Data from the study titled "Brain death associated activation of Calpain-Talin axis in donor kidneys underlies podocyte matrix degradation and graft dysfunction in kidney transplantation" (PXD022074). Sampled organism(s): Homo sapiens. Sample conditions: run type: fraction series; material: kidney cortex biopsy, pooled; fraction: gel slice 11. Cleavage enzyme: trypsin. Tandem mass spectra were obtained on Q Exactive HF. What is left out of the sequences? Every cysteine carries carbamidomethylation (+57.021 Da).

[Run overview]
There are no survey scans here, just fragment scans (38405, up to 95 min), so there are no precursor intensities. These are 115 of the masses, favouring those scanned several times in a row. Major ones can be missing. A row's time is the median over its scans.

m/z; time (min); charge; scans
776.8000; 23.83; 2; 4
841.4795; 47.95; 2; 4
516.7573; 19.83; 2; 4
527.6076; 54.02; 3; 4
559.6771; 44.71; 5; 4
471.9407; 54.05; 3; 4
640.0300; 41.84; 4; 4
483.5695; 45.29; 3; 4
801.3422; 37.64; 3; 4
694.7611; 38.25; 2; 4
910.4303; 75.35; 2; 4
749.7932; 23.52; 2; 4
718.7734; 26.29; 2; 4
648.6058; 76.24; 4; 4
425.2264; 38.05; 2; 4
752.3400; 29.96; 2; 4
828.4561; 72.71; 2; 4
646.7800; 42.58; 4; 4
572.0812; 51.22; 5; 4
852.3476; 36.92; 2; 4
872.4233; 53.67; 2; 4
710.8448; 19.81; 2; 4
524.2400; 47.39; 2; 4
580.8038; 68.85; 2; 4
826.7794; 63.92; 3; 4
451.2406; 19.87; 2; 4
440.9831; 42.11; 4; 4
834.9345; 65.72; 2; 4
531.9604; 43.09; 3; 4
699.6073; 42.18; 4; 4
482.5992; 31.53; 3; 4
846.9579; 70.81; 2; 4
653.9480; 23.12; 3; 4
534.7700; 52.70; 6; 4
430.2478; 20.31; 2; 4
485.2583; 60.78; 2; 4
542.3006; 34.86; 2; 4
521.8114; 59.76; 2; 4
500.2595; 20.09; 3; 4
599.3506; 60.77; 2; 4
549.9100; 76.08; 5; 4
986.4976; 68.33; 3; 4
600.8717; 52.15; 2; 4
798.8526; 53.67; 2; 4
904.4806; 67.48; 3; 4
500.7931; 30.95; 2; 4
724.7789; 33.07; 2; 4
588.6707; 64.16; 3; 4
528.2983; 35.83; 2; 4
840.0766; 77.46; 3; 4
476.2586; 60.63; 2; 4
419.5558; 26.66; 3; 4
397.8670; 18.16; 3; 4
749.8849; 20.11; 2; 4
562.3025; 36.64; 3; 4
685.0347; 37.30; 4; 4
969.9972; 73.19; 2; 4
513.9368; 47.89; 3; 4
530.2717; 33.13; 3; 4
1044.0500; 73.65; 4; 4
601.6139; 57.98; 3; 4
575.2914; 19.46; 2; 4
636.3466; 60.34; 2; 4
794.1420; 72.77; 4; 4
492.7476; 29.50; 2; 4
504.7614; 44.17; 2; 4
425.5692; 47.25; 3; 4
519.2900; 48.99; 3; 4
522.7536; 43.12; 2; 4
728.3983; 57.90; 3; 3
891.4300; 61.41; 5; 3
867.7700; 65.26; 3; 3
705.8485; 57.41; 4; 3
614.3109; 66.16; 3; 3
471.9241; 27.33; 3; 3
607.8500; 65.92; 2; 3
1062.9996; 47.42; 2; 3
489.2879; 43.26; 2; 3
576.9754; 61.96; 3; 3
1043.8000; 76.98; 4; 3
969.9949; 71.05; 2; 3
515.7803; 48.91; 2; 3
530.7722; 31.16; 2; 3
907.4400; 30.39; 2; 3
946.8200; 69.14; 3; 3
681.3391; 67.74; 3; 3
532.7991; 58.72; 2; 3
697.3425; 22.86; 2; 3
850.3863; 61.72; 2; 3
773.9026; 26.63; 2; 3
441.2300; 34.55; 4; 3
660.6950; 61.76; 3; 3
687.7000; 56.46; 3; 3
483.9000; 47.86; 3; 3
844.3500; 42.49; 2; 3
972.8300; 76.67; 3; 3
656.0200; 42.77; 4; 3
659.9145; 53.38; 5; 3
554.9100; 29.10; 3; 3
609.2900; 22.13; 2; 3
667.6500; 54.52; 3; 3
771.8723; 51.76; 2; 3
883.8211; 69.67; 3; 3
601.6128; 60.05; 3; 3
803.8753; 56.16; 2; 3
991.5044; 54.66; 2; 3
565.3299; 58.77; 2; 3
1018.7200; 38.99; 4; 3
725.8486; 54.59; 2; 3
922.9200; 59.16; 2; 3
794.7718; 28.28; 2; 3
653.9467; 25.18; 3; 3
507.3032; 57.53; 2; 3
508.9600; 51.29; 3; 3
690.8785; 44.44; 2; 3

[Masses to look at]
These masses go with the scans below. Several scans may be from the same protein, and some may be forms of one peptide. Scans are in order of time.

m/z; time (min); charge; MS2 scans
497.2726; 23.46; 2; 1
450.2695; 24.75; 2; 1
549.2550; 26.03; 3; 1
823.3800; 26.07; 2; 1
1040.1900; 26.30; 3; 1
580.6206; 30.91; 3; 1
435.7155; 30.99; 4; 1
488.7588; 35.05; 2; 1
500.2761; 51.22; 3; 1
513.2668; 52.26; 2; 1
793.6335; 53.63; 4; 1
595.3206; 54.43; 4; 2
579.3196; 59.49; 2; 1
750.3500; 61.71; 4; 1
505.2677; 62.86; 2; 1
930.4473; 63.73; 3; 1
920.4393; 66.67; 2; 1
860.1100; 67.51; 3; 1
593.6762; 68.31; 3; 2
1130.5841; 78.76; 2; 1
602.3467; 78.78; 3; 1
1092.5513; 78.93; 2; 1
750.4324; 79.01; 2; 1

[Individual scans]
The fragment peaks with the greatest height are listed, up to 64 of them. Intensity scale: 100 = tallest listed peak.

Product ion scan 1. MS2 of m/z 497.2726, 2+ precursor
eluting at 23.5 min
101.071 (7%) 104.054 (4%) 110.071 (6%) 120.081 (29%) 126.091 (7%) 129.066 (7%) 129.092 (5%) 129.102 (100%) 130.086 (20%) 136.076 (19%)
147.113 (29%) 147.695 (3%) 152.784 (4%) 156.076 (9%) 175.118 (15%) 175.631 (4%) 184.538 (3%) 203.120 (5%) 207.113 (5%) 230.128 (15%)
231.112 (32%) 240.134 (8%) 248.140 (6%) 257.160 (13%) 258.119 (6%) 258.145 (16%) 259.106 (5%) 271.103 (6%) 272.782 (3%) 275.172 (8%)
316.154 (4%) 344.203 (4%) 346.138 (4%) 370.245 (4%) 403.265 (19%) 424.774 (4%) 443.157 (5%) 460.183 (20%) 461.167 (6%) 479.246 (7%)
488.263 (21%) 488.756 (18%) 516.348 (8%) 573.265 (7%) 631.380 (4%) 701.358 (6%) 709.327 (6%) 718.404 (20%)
Top candidate: QFSDLKQK (high)
Protein: Phosphopentomutase (PGM2, Q96G03)
Fragment annotation: 147.113 y1, 275.172 y2, 403.265 y3, 516.348 y4, 631.380 y5, 718.404 y6, 129.102 y1-H2O, 130.086 y1-NH3, 257.160 y2-H2O, 258.145 y2-NH3, 258.119 b2-H2O, 259.106 b2-NH3, 346.138 b3-NH3, 460.183 b4-H2O, 461.167 b4-NH3, 573.265 b5-H2O, 701.358 b6-H2O, 101.071 a1, 248.140 a2, 488.263 precursor-H2O^2, 488.756 precursor-NH3^2, 370.245 int(LKQ), 120.081 imm(F)

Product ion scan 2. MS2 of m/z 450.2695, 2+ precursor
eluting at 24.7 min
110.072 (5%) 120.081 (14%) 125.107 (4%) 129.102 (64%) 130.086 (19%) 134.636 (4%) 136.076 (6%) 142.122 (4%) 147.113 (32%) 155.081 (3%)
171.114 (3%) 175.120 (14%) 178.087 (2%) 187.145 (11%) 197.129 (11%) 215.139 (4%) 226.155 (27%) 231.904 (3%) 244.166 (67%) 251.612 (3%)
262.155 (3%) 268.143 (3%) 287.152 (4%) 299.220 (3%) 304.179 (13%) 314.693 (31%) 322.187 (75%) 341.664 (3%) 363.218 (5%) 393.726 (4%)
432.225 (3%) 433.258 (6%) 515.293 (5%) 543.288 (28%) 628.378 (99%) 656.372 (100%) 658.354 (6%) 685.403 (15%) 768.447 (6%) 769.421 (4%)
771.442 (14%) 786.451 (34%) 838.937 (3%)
Top candidate: LTDRGLPK (high)
Protein: Prolargin (PRELP, P51888)
Fragment annotation: 147.113 y1, 244.166 y2, 685.403 y6, 786.451 y7, 393.726 y7^2, 215.139 b2, 543.288 b5, 656.372 b6, 129.102 y1-H2O, 130.086 y1-NH3, 226.155 y2-H2O, 769.421 y7-NH3, 197.129 b2-H2O, 187.145 a2, 515.293 a5, 628.378 a6, 171.114 int(GL)

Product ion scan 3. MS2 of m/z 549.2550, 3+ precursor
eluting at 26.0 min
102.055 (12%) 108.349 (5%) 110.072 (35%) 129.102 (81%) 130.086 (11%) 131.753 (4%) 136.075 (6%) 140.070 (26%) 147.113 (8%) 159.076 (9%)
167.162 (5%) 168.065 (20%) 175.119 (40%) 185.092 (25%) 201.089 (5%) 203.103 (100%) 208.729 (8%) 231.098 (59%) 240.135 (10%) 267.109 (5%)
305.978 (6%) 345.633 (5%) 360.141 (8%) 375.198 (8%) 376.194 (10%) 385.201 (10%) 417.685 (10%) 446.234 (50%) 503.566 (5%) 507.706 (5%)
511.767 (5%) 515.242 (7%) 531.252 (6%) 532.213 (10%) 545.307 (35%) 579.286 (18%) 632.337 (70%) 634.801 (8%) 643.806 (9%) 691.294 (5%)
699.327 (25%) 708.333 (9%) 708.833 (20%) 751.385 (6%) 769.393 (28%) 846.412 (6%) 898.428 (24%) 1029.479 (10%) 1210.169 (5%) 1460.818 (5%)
Top candidate: TEEEKMEHSVAAER (high)
Protein: Acyl-coenzyme A thioesterase 11 (ACOT11, Q8WXI4)
Fragment annotation: 175.119 y1, 375.198 y3, 446.234 y4, 545.307 y5, 632.337 y6, 769.393 y7, 385.201 y7^2, 898.428 y8, 1029.479 y9, 515.242 y9^2, 579.286 y10^2, 643.806 y11^2, 708.333 y12^2, 231.098 b2, 360.141 b3, 507.706 b8^2, 751.385 y7-H2O, 376.194 y7-H2O^2, 634.801 y11-H2O^2, 699.327 y12-H2O^2, 203.103 a2, 201.089 int(AE), 267.109 int(EH), 102.055 imm(E), 110.072 imm(H)

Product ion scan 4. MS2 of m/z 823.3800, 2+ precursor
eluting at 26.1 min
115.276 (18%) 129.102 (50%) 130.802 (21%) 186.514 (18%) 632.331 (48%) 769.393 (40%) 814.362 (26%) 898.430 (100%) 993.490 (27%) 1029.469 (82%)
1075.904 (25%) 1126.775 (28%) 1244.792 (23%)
Same neutral mass as scan 3, at another charge and at about the same time. Recurring here: that scan's y6, y7, y8 and y9.
Top candidate: TEEEKMEHSVAAER (fairly high)
Protein: Acyl-coenzyme A thioesterase 11 (ACOT11, Q8WXI4)
Fragment annotation: 632.331 y6, 769.393 y7, 898.430 y8, 1029.469 y9, 814.362 precursor-H2O^2

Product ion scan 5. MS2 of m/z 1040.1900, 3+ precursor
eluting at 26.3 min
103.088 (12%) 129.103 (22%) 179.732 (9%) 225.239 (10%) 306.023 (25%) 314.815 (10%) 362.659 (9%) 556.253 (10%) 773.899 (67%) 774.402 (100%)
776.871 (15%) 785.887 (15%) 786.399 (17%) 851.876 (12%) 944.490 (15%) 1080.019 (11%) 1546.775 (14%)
Top candidate: KHESNNVGLLENLSNGVTAGNGDDGLIPQR (very low); or SAQALVEQMVNEGVNADSIKQASEQLNSR picked at isotope +2 (very low)
Fragment annotation (first sequence): none made

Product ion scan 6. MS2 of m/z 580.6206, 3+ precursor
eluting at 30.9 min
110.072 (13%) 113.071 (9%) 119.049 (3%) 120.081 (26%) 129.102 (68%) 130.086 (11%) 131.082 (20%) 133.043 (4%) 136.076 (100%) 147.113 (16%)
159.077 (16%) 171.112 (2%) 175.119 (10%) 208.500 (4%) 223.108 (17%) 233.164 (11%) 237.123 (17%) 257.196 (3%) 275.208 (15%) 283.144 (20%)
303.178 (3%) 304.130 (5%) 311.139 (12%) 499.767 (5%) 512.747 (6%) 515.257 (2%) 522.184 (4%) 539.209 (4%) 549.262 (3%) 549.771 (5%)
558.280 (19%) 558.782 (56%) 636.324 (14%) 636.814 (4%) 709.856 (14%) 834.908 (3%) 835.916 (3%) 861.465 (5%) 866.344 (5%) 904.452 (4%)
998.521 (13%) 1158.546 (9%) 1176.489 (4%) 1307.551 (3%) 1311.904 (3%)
Top candidate: ASYFICHDQETIKK (high)
Protein: Phosphopentomutase (PGM2, Q96G03)
Fragment annotation: 147.113 y1, 275.208 y2, 861.465 y7, 998.521 y8, 499.767 y8^2, 1158.546 y9, 636.324 y10^2, 709.856 y11^2, 834.908 y13^2, 159.077 b2, 129.102 y1-H2O, 130.086 y1-NH3, 257.196 y2-H2O, 304.130 b3-H2O, 131.082 a2, 283.144 int(YF-CO), 311.139 int(YF), 110.072 imm(H), 120.081 imm(F), 133.043 imm(C(cam)), 136.076 imm(Y)

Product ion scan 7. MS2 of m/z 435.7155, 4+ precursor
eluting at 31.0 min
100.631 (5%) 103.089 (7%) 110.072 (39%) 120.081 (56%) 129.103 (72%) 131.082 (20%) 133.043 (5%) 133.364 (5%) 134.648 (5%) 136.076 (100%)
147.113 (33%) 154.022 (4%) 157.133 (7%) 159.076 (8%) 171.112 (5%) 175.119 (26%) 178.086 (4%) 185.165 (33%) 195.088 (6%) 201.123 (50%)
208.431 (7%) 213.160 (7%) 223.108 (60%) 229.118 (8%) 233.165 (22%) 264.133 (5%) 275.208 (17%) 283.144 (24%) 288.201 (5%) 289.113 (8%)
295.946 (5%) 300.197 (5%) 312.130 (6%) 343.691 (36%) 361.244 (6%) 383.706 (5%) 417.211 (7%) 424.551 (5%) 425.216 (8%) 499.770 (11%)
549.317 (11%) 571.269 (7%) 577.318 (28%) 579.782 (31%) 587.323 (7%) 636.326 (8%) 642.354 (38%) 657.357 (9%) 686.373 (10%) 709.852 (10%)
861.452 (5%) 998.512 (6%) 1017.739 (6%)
The same neutral mass as scan 6, at another charge and at about the same time. Shared peaks include scan 6's b2, y1, y2, y7, y8, y8^2, y10^2 and y11^2.
Top candidate: ASYFICHDQETIKK (high)
Protein: Phosphopentomutase (PGM2, Q96G03)
Fragment annotation: 147.113 y1, 275.208 y2, 861.452 y7, 998.512 y8, 499.770 y8^2, 579.782 y9^2, 636.326 y10^2, 424.551 y10^3, 709.852 y11^2, 159.076 b2, 129.103 y1-H2O, 571.269 y9-NH3^2, 131.082 a2, 110.072 imm(H), 120.081 imm(F), 133.043 imm(C(cam)), 136.076 imm(Y)

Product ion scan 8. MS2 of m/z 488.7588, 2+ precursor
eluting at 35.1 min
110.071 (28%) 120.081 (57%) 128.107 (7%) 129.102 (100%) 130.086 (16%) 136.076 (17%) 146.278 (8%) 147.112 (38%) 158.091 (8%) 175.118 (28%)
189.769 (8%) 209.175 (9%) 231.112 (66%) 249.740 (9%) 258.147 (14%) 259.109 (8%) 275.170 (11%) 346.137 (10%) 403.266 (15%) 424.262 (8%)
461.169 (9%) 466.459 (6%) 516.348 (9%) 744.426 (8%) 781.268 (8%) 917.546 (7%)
Against scan 1, this peptide measures about 17.03 Da lighter. Shared peaks include that scan's y1, y2, y3 and y4.
Top candidate: [-17.0265]-QFSDLKQK (high)
Protein: Phosphopentomutase (PGM2, Q96G03)
Fragment annotation: 147.112 y1, 275.170 y2, 403.266 y3, 516.348 y4, 259.109 b2, 346.137 b3, 461.169 b4, 129.102 y1-H2O, 130.086 y1-NH3, 258.147 y2-NH3, 231.112 a2, 120.081 imm(F)

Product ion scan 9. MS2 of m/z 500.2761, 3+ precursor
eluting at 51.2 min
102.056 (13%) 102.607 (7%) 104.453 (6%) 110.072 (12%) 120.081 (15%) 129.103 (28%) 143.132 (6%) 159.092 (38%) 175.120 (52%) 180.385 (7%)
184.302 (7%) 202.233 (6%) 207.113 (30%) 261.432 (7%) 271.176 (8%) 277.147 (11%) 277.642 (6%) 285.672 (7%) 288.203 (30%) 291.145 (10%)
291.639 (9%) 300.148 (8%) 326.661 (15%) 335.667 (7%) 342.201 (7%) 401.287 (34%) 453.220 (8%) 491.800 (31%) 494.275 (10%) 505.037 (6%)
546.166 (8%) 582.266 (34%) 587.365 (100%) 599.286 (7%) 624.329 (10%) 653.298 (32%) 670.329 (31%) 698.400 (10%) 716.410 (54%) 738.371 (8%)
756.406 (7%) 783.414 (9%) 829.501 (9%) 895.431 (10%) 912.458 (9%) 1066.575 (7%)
Top candidate: QGRQEALEWLIR (high)
Protein: Xaa-Pro aminopeptidase 1 (XPNPEP1, Q9NQW7)
Fragment annotation: 175.120 y1, 288.203 y2, 401.287 y3, 587.365 y4, 716.410 y5, 829.501 y6, 599.286 b5, 300.148 b5^2, 670.329 b6, 335.667 b6^2, 783.414 b7, 912.458 b8, 271.176 y2-NH3, 285.672 y4-NH3^2, 698.400 y5-H2O, 453.220 b4-NH3, 582.266 b5-NH3, 291.145 b5-H2O^2, 291.639 b5-NH3^2, 653.298 b6-NH3, 326.661 b6-H2O^2, 895.431 b8-NH3, 494.275 precursor-H2O^3, 102.056 imm(E), 159.092 imm(W)

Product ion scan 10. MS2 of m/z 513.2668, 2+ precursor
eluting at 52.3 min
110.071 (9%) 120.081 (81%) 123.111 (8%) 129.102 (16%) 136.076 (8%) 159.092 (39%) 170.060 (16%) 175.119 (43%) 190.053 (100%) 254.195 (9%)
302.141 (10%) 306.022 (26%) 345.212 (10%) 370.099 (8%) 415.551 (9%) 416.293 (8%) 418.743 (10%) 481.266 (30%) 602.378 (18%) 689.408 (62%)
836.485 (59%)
Top candidate: [+42.0106]-M[+15.9949]FSWLKR (high)
Protein: EH domain-containing protein 2 (EHD2, Q9NZN4)
Fragment annotation: 175.119 y1, 416.293 y3, 602.378 y4, 689.408 y5, 345.212 y5^2, 836.485 y6, 418.743 y6^2, 190.053 b1, 481.266 precursor-CH4SO^2, 120.081 imm(F), 159.092 imm(W)

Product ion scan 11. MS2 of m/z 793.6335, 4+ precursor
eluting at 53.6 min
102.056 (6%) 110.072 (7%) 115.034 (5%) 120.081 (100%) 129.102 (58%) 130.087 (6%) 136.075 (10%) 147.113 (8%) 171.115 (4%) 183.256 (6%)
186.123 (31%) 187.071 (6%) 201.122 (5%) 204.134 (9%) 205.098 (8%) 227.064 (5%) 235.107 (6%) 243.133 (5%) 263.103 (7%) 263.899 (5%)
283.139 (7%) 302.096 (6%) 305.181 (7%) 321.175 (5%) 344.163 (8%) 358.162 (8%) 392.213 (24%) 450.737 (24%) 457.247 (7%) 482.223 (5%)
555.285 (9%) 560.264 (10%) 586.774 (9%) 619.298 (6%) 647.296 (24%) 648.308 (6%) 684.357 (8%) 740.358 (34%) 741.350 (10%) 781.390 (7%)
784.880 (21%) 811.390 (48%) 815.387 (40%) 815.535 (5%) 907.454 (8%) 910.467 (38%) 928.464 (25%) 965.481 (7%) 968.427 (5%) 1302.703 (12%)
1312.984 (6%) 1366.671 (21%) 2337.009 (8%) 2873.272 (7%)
Top candidate: FGAFHSPALEDADFDGKPM[+15.9949]VLVAGQYSTGK (high)
Protein: EH domain-containing protein 2 (EHD2, Q9NZN4)
Fragment annotation: 147.113 y1, 204.134 y2, 305.181 y3, 392.213 y4, 555.285 y5, 740.358 y7, 811.390 y8, 910.467 y9, 907.454 y17^2, 205.098 b2, 560.264 b5, 647.296 b6, 815.387 b8, 928.464 b9, 586.774 b11^2, 129.102 y1-H2O, 130.087 y1-NH3, 186.123 y2-H2O, 1302.703 y13-CH4SO, 1366.671 y26-NH3^2, 619.298 a6, 171.115 int(VA), 187.071 int(DA), 235.107 int(DF-CO), 243.133 int(LE), 263.103 int(DF), 302.096 int(DAD), 344.163 int(PM[+15.9949]V), 358.162 int(LED), 457.247 int(PM[+15.9949]VL), 102.056 imm(E), 110.072 imm(H), 120.081 imm(F), 136.075 imm(Y)

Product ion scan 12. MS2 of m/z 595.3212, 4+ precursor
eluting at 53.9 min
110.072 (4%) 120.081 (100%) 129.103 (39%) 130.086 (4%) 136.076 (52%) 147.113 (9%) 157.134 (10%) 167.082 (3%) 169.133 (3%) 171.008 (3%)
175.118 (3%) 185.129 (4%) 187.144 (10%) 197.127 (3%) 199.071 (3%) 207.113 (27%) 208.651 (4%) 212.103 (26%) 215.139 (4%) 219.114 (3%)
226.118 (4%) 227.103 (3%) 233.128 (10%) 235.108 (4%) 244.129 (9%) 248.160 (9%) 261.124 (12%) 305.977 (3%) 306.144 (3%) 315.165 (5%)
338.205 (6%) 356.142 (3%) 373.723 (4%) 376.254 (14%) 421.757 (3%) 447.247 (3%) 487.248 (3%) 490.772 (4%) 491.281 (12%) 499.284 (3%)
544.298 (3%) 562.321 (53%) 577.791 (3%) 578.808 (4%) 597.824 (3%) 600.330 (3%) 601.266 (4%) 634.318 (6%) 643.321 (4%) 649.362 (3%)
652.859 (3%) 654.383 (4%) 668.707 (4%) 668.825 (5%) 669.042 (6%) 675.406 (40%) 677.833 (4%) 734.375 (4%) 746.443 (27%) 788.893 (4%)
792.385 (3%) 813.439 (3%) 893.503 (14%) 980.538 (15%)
Top candidate: YPNPEEGKGVLTLSFALADKTK (high)
Protein: Phosphopentomutase (PGM2, Q96G03)
Fragment annotation: 147.113 y1, 248.160 y2, 376.254 y3, 491.281 y4, 562.321 y5, 675.406 y6, 338.205 y6^2, 746.443 y7, 373.723 y7^2, 893.503 y8, 980.538 y9, 490.772 y9^2, 654.383 y12^2, 668.707 y19^3, 261.124 b2, 601.266 b5, 643.321 b12^2, 129.103 y1-H2O, 130.086 y1-NH3, 634.318 b12-H2O^2, 734.375 b14-H2O^2, 233.128 a2, 157.134 int(AL-CO), 185.129 int(AL), 187.144 int(LT-CO), 197.127 int(LT-H2O), 207.113 int(SF-CO), 212.103 int(PN), 215.139 int(LT), 219.114 int(FA), 227.103 int(PE), 235.108 int(SF), 244.129 int(DK), 306.144 int(SFA), 315.165 int(EGK), 120.081 imm(F), 136.076 imm(Y), 669.042 y19^3 isotope

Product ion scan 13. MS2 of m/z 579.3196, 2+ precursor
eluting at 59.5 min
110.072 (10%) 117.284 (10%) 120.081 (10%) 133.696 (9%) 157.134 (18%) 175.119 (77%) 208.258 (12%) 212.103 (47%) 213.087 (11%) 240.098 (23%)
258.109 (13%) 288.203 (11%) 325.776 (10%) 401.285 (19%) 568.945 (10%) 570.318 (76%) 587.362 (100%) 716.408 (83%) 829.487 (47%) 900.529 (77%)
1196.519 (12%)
Relative to scan 9, the neutral mass is about 341.18 Da lighter. Recurring here: scan 9's y1, y2, y3, y4, y5 and y6. Moved by the same mass: that scan's b5 to 258.109 (b2 here).
Top candidate: QEALEWLIR (high)
Protein: Xaa-Pro aminopeptidase 1 (XPNPEP1, Q9NQW7)
Fragment annotation: 175.119 y1, 288.203 y2, 401.285 y3, 587.362 y4, 716.408 y5, 829.487 y6, 900.529 y7, 258.109 b2, 240.098 b2-H2O, 570.318 precursor-H2O^2

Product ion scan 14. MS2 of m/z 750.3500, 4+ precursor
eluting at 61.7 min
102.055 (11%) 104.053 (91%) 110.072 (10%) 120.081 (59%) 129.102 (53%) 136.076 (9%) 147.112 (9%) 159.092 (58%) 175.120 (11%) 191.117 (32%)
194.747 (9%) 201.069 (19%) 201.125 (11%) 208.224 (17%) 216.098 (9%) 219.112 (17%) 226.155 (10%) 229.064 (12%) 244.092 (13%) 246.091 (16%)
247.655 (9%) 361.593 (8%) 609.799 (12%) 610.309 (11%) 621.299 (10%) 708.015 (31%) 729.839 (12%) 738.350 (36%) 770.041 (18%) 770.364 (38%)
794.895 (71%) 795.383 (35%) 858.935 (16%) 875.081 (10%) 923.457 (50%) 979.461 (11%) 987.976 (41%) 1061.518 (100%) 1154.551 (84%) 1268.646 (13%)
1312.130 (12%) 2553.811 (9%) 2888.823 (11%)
Top candidate: MNESDIWFEEKLQEVECEEQRLR picked at isotope +1 (high)
Protein: Sorting nexin-1 (SNX1, Q13596)
Fragment annotation: 175.120 y1, 609.799 y9^2, 738.350 y11^2, 794.895 y12^2, 858.935 y13^2, 923.457 y14^2, 987.976 y15^2, 1061.518 y16^2, 708.015 y16^3, 1154.551 y17^2, 770.041 y17^3, 1312.130 y20^2, 875.081 y20^3, 246.091 b2, 729.839 y11-NH3^2, 979.461 y15-NH3^2, 229.064 b2-NH3, 216.098 int(NE-CO), 244.092 int(NE), 102.055 imm(E), 104.053 imm(M), 120.081 imm(F), 159.092 imm(W)

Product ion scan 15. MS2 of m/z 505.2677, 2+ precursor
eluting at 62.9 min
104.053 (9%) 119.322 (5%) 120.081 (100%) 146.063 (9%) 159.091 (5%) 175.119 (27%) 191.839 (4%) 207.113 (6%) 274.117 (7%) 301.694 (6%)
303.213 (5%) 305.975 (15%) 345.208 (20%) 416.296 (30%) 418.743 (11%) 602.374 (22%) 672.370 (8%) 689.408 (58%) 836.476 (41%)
Compared with scan 10, the neutral mass is about 16.00 Da lighter. Shared peaks include that scan's y1, y3, y4, y5, y5^2, y6 and y6^2.
Top candidate: [+42.0106]-MFSWLKR (high)
Protein: EH domain-containing protein 2 (EHD2, Q9NZN4)
Fragment annotation: 175.119 y1, 303.213 y2, 416.296 y3, 602.374 y4, 301.694 y4^2, 689.408 y5, 345.208 y5^2, 836.476 y6, 418.743 y6^2, 146.063 a1, 274.117 int(SW), 104.053 imm(M), 120.081 imm(F), 159.091 imm(W)

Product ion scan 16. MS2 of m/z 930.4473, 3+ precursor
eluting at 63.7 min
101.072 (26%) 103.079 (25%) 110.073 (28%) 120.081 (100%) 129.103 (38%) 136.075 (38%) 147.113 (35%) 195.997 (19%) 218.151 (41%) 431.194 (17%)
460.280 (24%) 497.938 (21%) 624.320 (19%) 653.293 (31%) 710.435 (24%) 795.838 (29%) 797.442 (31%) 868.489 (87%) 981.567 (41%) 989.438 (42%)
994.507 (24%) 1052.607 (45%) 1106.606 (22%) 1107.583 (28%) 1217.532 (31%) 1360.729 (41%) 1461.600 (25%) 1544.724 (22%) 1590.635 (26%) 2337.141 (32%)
Top candidate: LSDVDRDGMLDDEEFALASHLIEAK (fairly high)
Protein: EH domain-containing protein 2 (EHD2, Q9NZN4)
Fragment annotation: 147.113 y1, 218.151 y2, 460.280 y4, 797.442 y7, 868.489 y8, 981.567 y9, 1052.607 y10, 989.438 b9, 1217.532 b11, 1461.600 b13, 1590.635 b14, 795.838 b14^2, 129.103 y1-H2O, 110.073 imm(H), 120.081 imm(F)

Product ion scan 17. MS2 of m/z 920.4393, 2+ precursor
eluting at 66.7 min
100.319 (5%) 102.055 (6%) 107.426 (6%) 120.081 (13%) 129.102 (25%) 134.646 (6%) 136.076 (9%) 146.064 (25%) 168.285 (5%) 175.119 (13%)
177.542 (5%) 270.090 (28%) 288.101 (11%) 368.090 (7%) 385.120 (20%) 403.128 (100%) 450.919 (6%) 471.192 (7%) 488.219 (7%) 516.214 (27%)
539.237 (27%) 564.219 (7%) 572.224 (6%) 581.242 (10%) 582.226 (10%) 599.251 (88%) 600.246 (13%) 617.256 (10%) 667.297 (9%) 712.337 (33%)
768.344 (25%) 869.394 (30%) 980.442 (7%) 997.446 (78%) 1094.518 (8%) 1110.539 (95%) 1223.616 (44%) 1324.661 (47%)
Top candidate: [+42.0106]-MNDLTIIQTTQGFCR (fairly high)
Protein: Phosphopentomutase (PGM2, Q96G03)
Fragment annotation: 175.119 y1, 539.237 y4, 667.297 y5, 768.344 y6, 869.394 y7, 997.446 y8, 1110.539 y9, 1223.616 y10, 1324.661 y11, 288.101 b2, 403.128 b3, 516.214 b4, 617.256 b5, 980.442 y8-NH3, 270.090 b2-H2O, 385.120 b3-H2O, 599.251 b5-H2O, 712.337 b6-H2O, 146.064 a1, 488.219 a4, 120.081 imm(F)

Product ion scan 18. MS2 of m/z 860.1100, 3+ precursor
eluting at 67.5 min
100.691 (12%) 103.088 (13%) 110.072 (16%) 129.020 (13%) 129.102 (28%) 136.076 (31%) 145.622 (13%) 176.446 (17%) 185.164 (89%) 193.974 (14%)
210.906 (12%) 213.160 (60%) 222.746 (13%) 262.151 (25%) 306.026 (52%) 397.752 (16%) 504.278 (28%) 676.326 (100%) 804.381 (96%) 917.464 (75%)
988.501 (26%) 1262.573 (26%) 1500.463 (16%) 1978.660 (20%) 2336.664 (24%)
Top candidate: LVYADTIKDLLANCAIQGDLESR (fairly high)
Protein: Acyl-coenzyme A thioesterase 11 (ACOT11, Q8WXI4)
Fragment annotation: 262.151 y2, 504.278 y4, 676.326 y6, 804.381 y7, 917.464 y8, 988.501 y9, 1262.573 y11, 213.160 b2, 185.164 a2, 136.076 imm(Y)

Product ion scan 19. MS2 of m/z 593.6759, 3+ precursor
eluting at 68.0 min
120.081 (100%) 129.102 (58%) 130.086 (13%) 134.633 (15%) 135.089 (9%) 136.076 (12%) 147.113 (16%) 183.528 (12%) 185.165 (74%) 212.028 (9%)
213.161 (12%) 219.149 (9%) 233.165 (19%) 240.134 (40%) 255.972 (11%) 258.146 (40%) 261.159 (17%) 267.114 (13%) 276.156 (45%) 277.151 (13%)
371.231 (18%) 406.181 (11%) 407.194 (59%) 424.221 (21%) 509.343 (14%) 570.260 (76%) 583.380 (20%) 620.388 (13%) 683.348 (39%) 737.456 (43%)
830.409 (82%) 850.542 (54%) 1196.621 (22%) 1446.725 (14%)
Top candidate: VLEKLPGLVFLYMEK (high)
Protein: Prolargin (PRELP, P51888)
Fragment annotation: 147.113 y1, 276.156 y2, 407.194 y3, 570.260 y4, 683.348 y5, 830.409 y6, 1196.621 y10, 213.161 b2, 583.380 b5, 737.456 b7, 850.542 b8, 129.102 y1-H2O, 130.086 y1-NH3, 258.146 y2-H2O, 185.165 a2, 233.165 int(FL-CO), 261.159 int(FL), 371.231 int(LEK), 424.221 int(FLY), 120.081 imm(F), 136.076 imm(Y)

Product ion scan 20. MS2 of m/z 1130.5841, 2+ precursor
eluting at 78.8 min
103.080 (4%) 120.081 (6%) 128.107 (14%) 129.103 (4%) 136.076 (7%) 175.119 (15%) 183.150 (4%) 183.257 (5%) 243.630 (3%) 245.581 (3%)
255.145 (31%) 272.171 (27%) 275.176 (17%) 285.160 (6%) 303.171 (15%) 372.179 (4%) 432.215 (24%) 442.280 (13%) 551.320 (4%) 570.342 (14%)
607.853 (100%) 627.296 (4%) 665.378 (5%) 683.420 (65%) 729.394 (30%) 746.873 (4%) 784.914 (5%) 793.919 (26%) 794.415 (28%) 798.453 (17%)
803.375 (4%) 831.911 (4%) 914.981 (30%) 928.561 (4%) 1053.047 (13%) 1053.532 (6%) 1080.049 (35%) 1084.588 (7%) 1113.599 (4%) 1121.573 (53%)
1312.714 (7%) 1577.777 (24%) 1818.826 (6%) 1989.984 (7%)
Top candidate: [+42.0106]-LFELEEQDLFRDIQGLPR (fairly high)
Protein: EH domain-containing protein 2 (EHD2, Q9NZN4)
Fragment annotation: 175.119 y1, 272.171 y2, 442.280 y4, 570.342 y5, 683.420 y6, 798.453 y7, 551.320 y9^2, 607.853 y10^2, 665.378 y11^2, 729.394 y12^2, 793.919 y13^2, 914.981 y15^2, 1053.047 y17^2, 303.171 b2, 432.215 b3, 803.375 b6, 1577.777 b12, 255.145 y2-NH3, 1084.588 y9-NH3, 1312.714 y11-NH3, 784.914 y13-H2O^2, 285.160 b2-H2O, 128.107 a1, 275.176 a2, 1121.573 precursor-H2O^2, 372.179 int(ELE), 120.081 imm(F), 794.415 y13^2 isotope

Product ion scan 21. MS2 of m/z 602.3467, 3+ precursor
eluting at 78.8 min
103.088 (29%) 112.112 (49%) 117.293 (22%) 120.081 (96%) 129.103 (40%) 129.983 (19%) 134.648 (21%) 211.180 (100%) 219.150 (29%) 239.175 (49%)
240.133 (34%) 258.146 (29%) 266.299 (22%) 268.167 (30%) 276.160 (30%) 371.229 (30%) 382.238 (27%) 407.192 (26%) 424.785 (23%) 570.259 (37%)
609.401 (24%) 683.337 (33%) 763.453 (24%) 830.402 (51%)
Against scan 19, the neutral mass is about 26.01 Da heavier. The peaks in common include scan 19's y2, y3, y4, y5 and y6. Moved by the same mass: that scan's b2 to 239.175, b5 to 609.401.
Top candidate: [+26.0157]-VLEKLPGLVFLYMEK (fairly high)
Protein: Prolargin (PRELP, P51888)
Fragment annotation: 276.160 y2, 407.192 y3, 570.259 y4, 683.337 y5, 830.402 y6, 239.175 b2, 609.401 b5, 382.238 b7^2, 129.103 y1-H2O, 258.146 y2-H2O, 211.180 a2, 268.167 int(LPG), 371.229 int(LEK), 120.081 imm(F)

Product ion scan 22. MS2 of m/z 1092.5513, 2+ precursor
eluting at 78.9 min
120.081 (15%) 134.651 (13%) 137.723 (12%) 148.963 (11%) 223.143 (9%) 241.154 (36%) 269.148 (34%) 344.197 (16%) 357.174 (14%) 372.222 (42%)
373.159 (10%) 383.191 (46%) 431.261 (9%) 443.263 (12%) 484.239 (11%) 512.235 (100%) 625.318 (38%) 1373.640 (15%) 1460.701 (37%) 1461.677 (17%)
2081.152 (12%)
Top candidate: [+26.0157]-ELNELVSAIEEHFFQPQK (low)
Protein: Phosphopentomutase (PGM2, Q96G03), if the peptide is right
Fragment annotation: 372.222 y3, 1460.701 y12, 269.148 b2, 383.191 b3, 512.235 b4, 625.318 b5, 1373.640 b12-NH3, 241.154 a2, 484.239 a4, 357.174 int(LNE), 120.081 imm(F)

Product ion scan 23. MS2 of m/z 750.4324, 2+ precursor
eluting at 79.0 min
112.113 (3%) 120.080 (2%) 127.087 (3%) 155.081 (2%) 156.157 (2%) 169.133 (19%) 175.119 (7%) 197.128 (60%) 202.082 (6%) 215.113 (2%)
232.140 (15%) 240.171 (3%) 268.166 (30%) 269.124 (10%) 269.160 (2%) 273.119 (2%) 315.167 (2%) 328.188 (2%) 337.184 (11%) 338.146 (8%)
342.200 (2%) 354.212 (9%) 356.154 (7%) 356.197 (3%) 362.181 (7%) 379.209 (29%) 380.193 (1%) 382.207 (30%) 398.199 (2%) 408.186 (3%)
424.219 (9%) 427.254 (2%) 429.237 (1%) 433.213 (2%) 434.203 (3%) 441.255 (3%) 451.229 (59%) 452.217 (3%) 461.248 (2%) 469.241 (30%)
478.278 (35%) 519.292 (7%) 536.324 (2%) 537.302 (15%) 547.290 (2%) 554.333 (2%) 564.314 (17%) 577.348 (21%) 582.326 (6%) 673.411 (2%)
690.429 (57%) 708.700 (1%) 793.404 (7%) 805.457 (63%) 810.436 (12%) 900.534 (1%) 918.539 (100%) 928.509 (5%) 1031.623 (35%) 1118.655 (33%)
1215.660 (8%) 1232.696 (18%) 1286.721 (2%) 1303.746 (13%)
Top candidate: VPAADKAPYLQKAK (low)
Protein: Histone-lysine N-methyltransferase 2D (KMT2D, O14686), if the peptide is right
Fragment annotation: 918.539 y8, 1232.696 y11, 1303.746 y12, 197.128 b2, 268.166 b3, 582.326 b6, 1215.660 y11-NH3, 1286.721 y12-NH3, 564.314 b6-H2O, 169.133 a2, 240.171 a3, 554.333 a6, 315.167 int(ADK)

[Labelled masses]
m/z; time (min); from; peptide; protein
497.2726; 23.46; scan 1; QFSDLKQK; PGM2
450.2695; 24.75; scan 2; LTDRGLPK; PRELP
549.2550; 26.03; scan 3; TEEEKMEHSVAAER; ACOT11
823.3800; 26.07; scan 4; TEEEKMEHSVAAER; ACOT11
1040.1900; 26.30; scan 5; KHESNNVGLLENLSNGVTAGNGDDGLIPQR (only a guess); -
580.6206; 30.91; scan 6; ASYFICHDQETIKK; PGM2
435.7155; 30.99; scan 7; ASYFICHDQETIKK; PGM2
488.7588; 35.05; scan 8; [-17.0265]-QFSDLKQK; PGM2
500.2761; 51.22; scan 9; QGRQEALEWLIR; XPNPEP1
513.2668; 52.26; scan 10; [+42.0106]-M[+15.9949]FSWLKR; EHD2
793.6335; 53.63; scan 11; FGAFHSPALEDADFDGKPM[+15.9949]VLVAGQYSTGK; EHD2
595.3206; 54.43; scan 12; YPNPEEGKGVLTLSFALADKTK; PGM2
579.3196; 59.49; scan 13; QEALEWLIR; XPNPEP1
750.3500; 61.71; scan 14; MNESDIWFEEKLQEVECEEQRLR picked at isotope +1; SNX1
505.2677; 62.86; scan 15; [+42.0106]-MFSWLKR; EHD2
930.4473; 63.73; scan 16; LSDVDRDGMLDDEEFALASHLIEAK; EHD2
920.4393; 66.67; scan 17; [+42.0106]-MNDLTIIQTTQGFCR; PGM2
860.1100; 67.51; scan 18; LVYADTIKDLLANCAIQGDLESR; ACOT11
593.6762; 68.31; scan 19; VLEKLPGLVFLYMEK; PRELP
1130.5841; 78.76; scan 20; [+42.0106]-LFELEEQDLFRDIQGLPR; EHD2
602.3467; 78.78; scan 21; [+26.0157]-VLEKLPGLVFLYMEK; PRELP
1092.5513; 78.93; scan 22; [+26.0157]-ELNELVSAIEEHFFQPQK (only a guess); PGM2, if the peptide is right
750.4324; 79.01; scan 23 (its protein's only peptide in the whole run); VPAADKAPYLQKAK (uncertain); KMT2D, if the peptide is right (rests on one peptide)

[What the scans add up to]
- Scans 1, 6, 7, 8, 12 and 17: 4 peptides of Phosphopentomutase (PGM2, Q96G03). These scans cover residues 73-87, 92-99, 293-314 and 479-492 of its 612 residues. Scan 22 may belong here too.
- Scans 2, 19 and 21: 2 peptides of Prolargin (PRELP, P51888). These scans cover residues 145-159 and 278-285 of its 382 residues.
- Scans 3, 4 and 18: 2 peptides of Acyl-coenzyme A thioesterase 11 (ACOT11, Q8WXI4). These scans cover residues 167-180 and 185-207 of its 607 residues.
- Scans 9 and 13: 2 peptides of Xaa-Pro aminopeptidase 1 (XPNPEP1, Q9NQW7). These scans cover residues 603-614 of its 623 residues.
- Scans 10, 11, 15, 16 and 20: 4 peptides of EH domain-containing protein 2 (EHD2, Q9NZN4). These scans cover residues 1-7, 42-71, 270-287 and 492-516 of its 543 residues.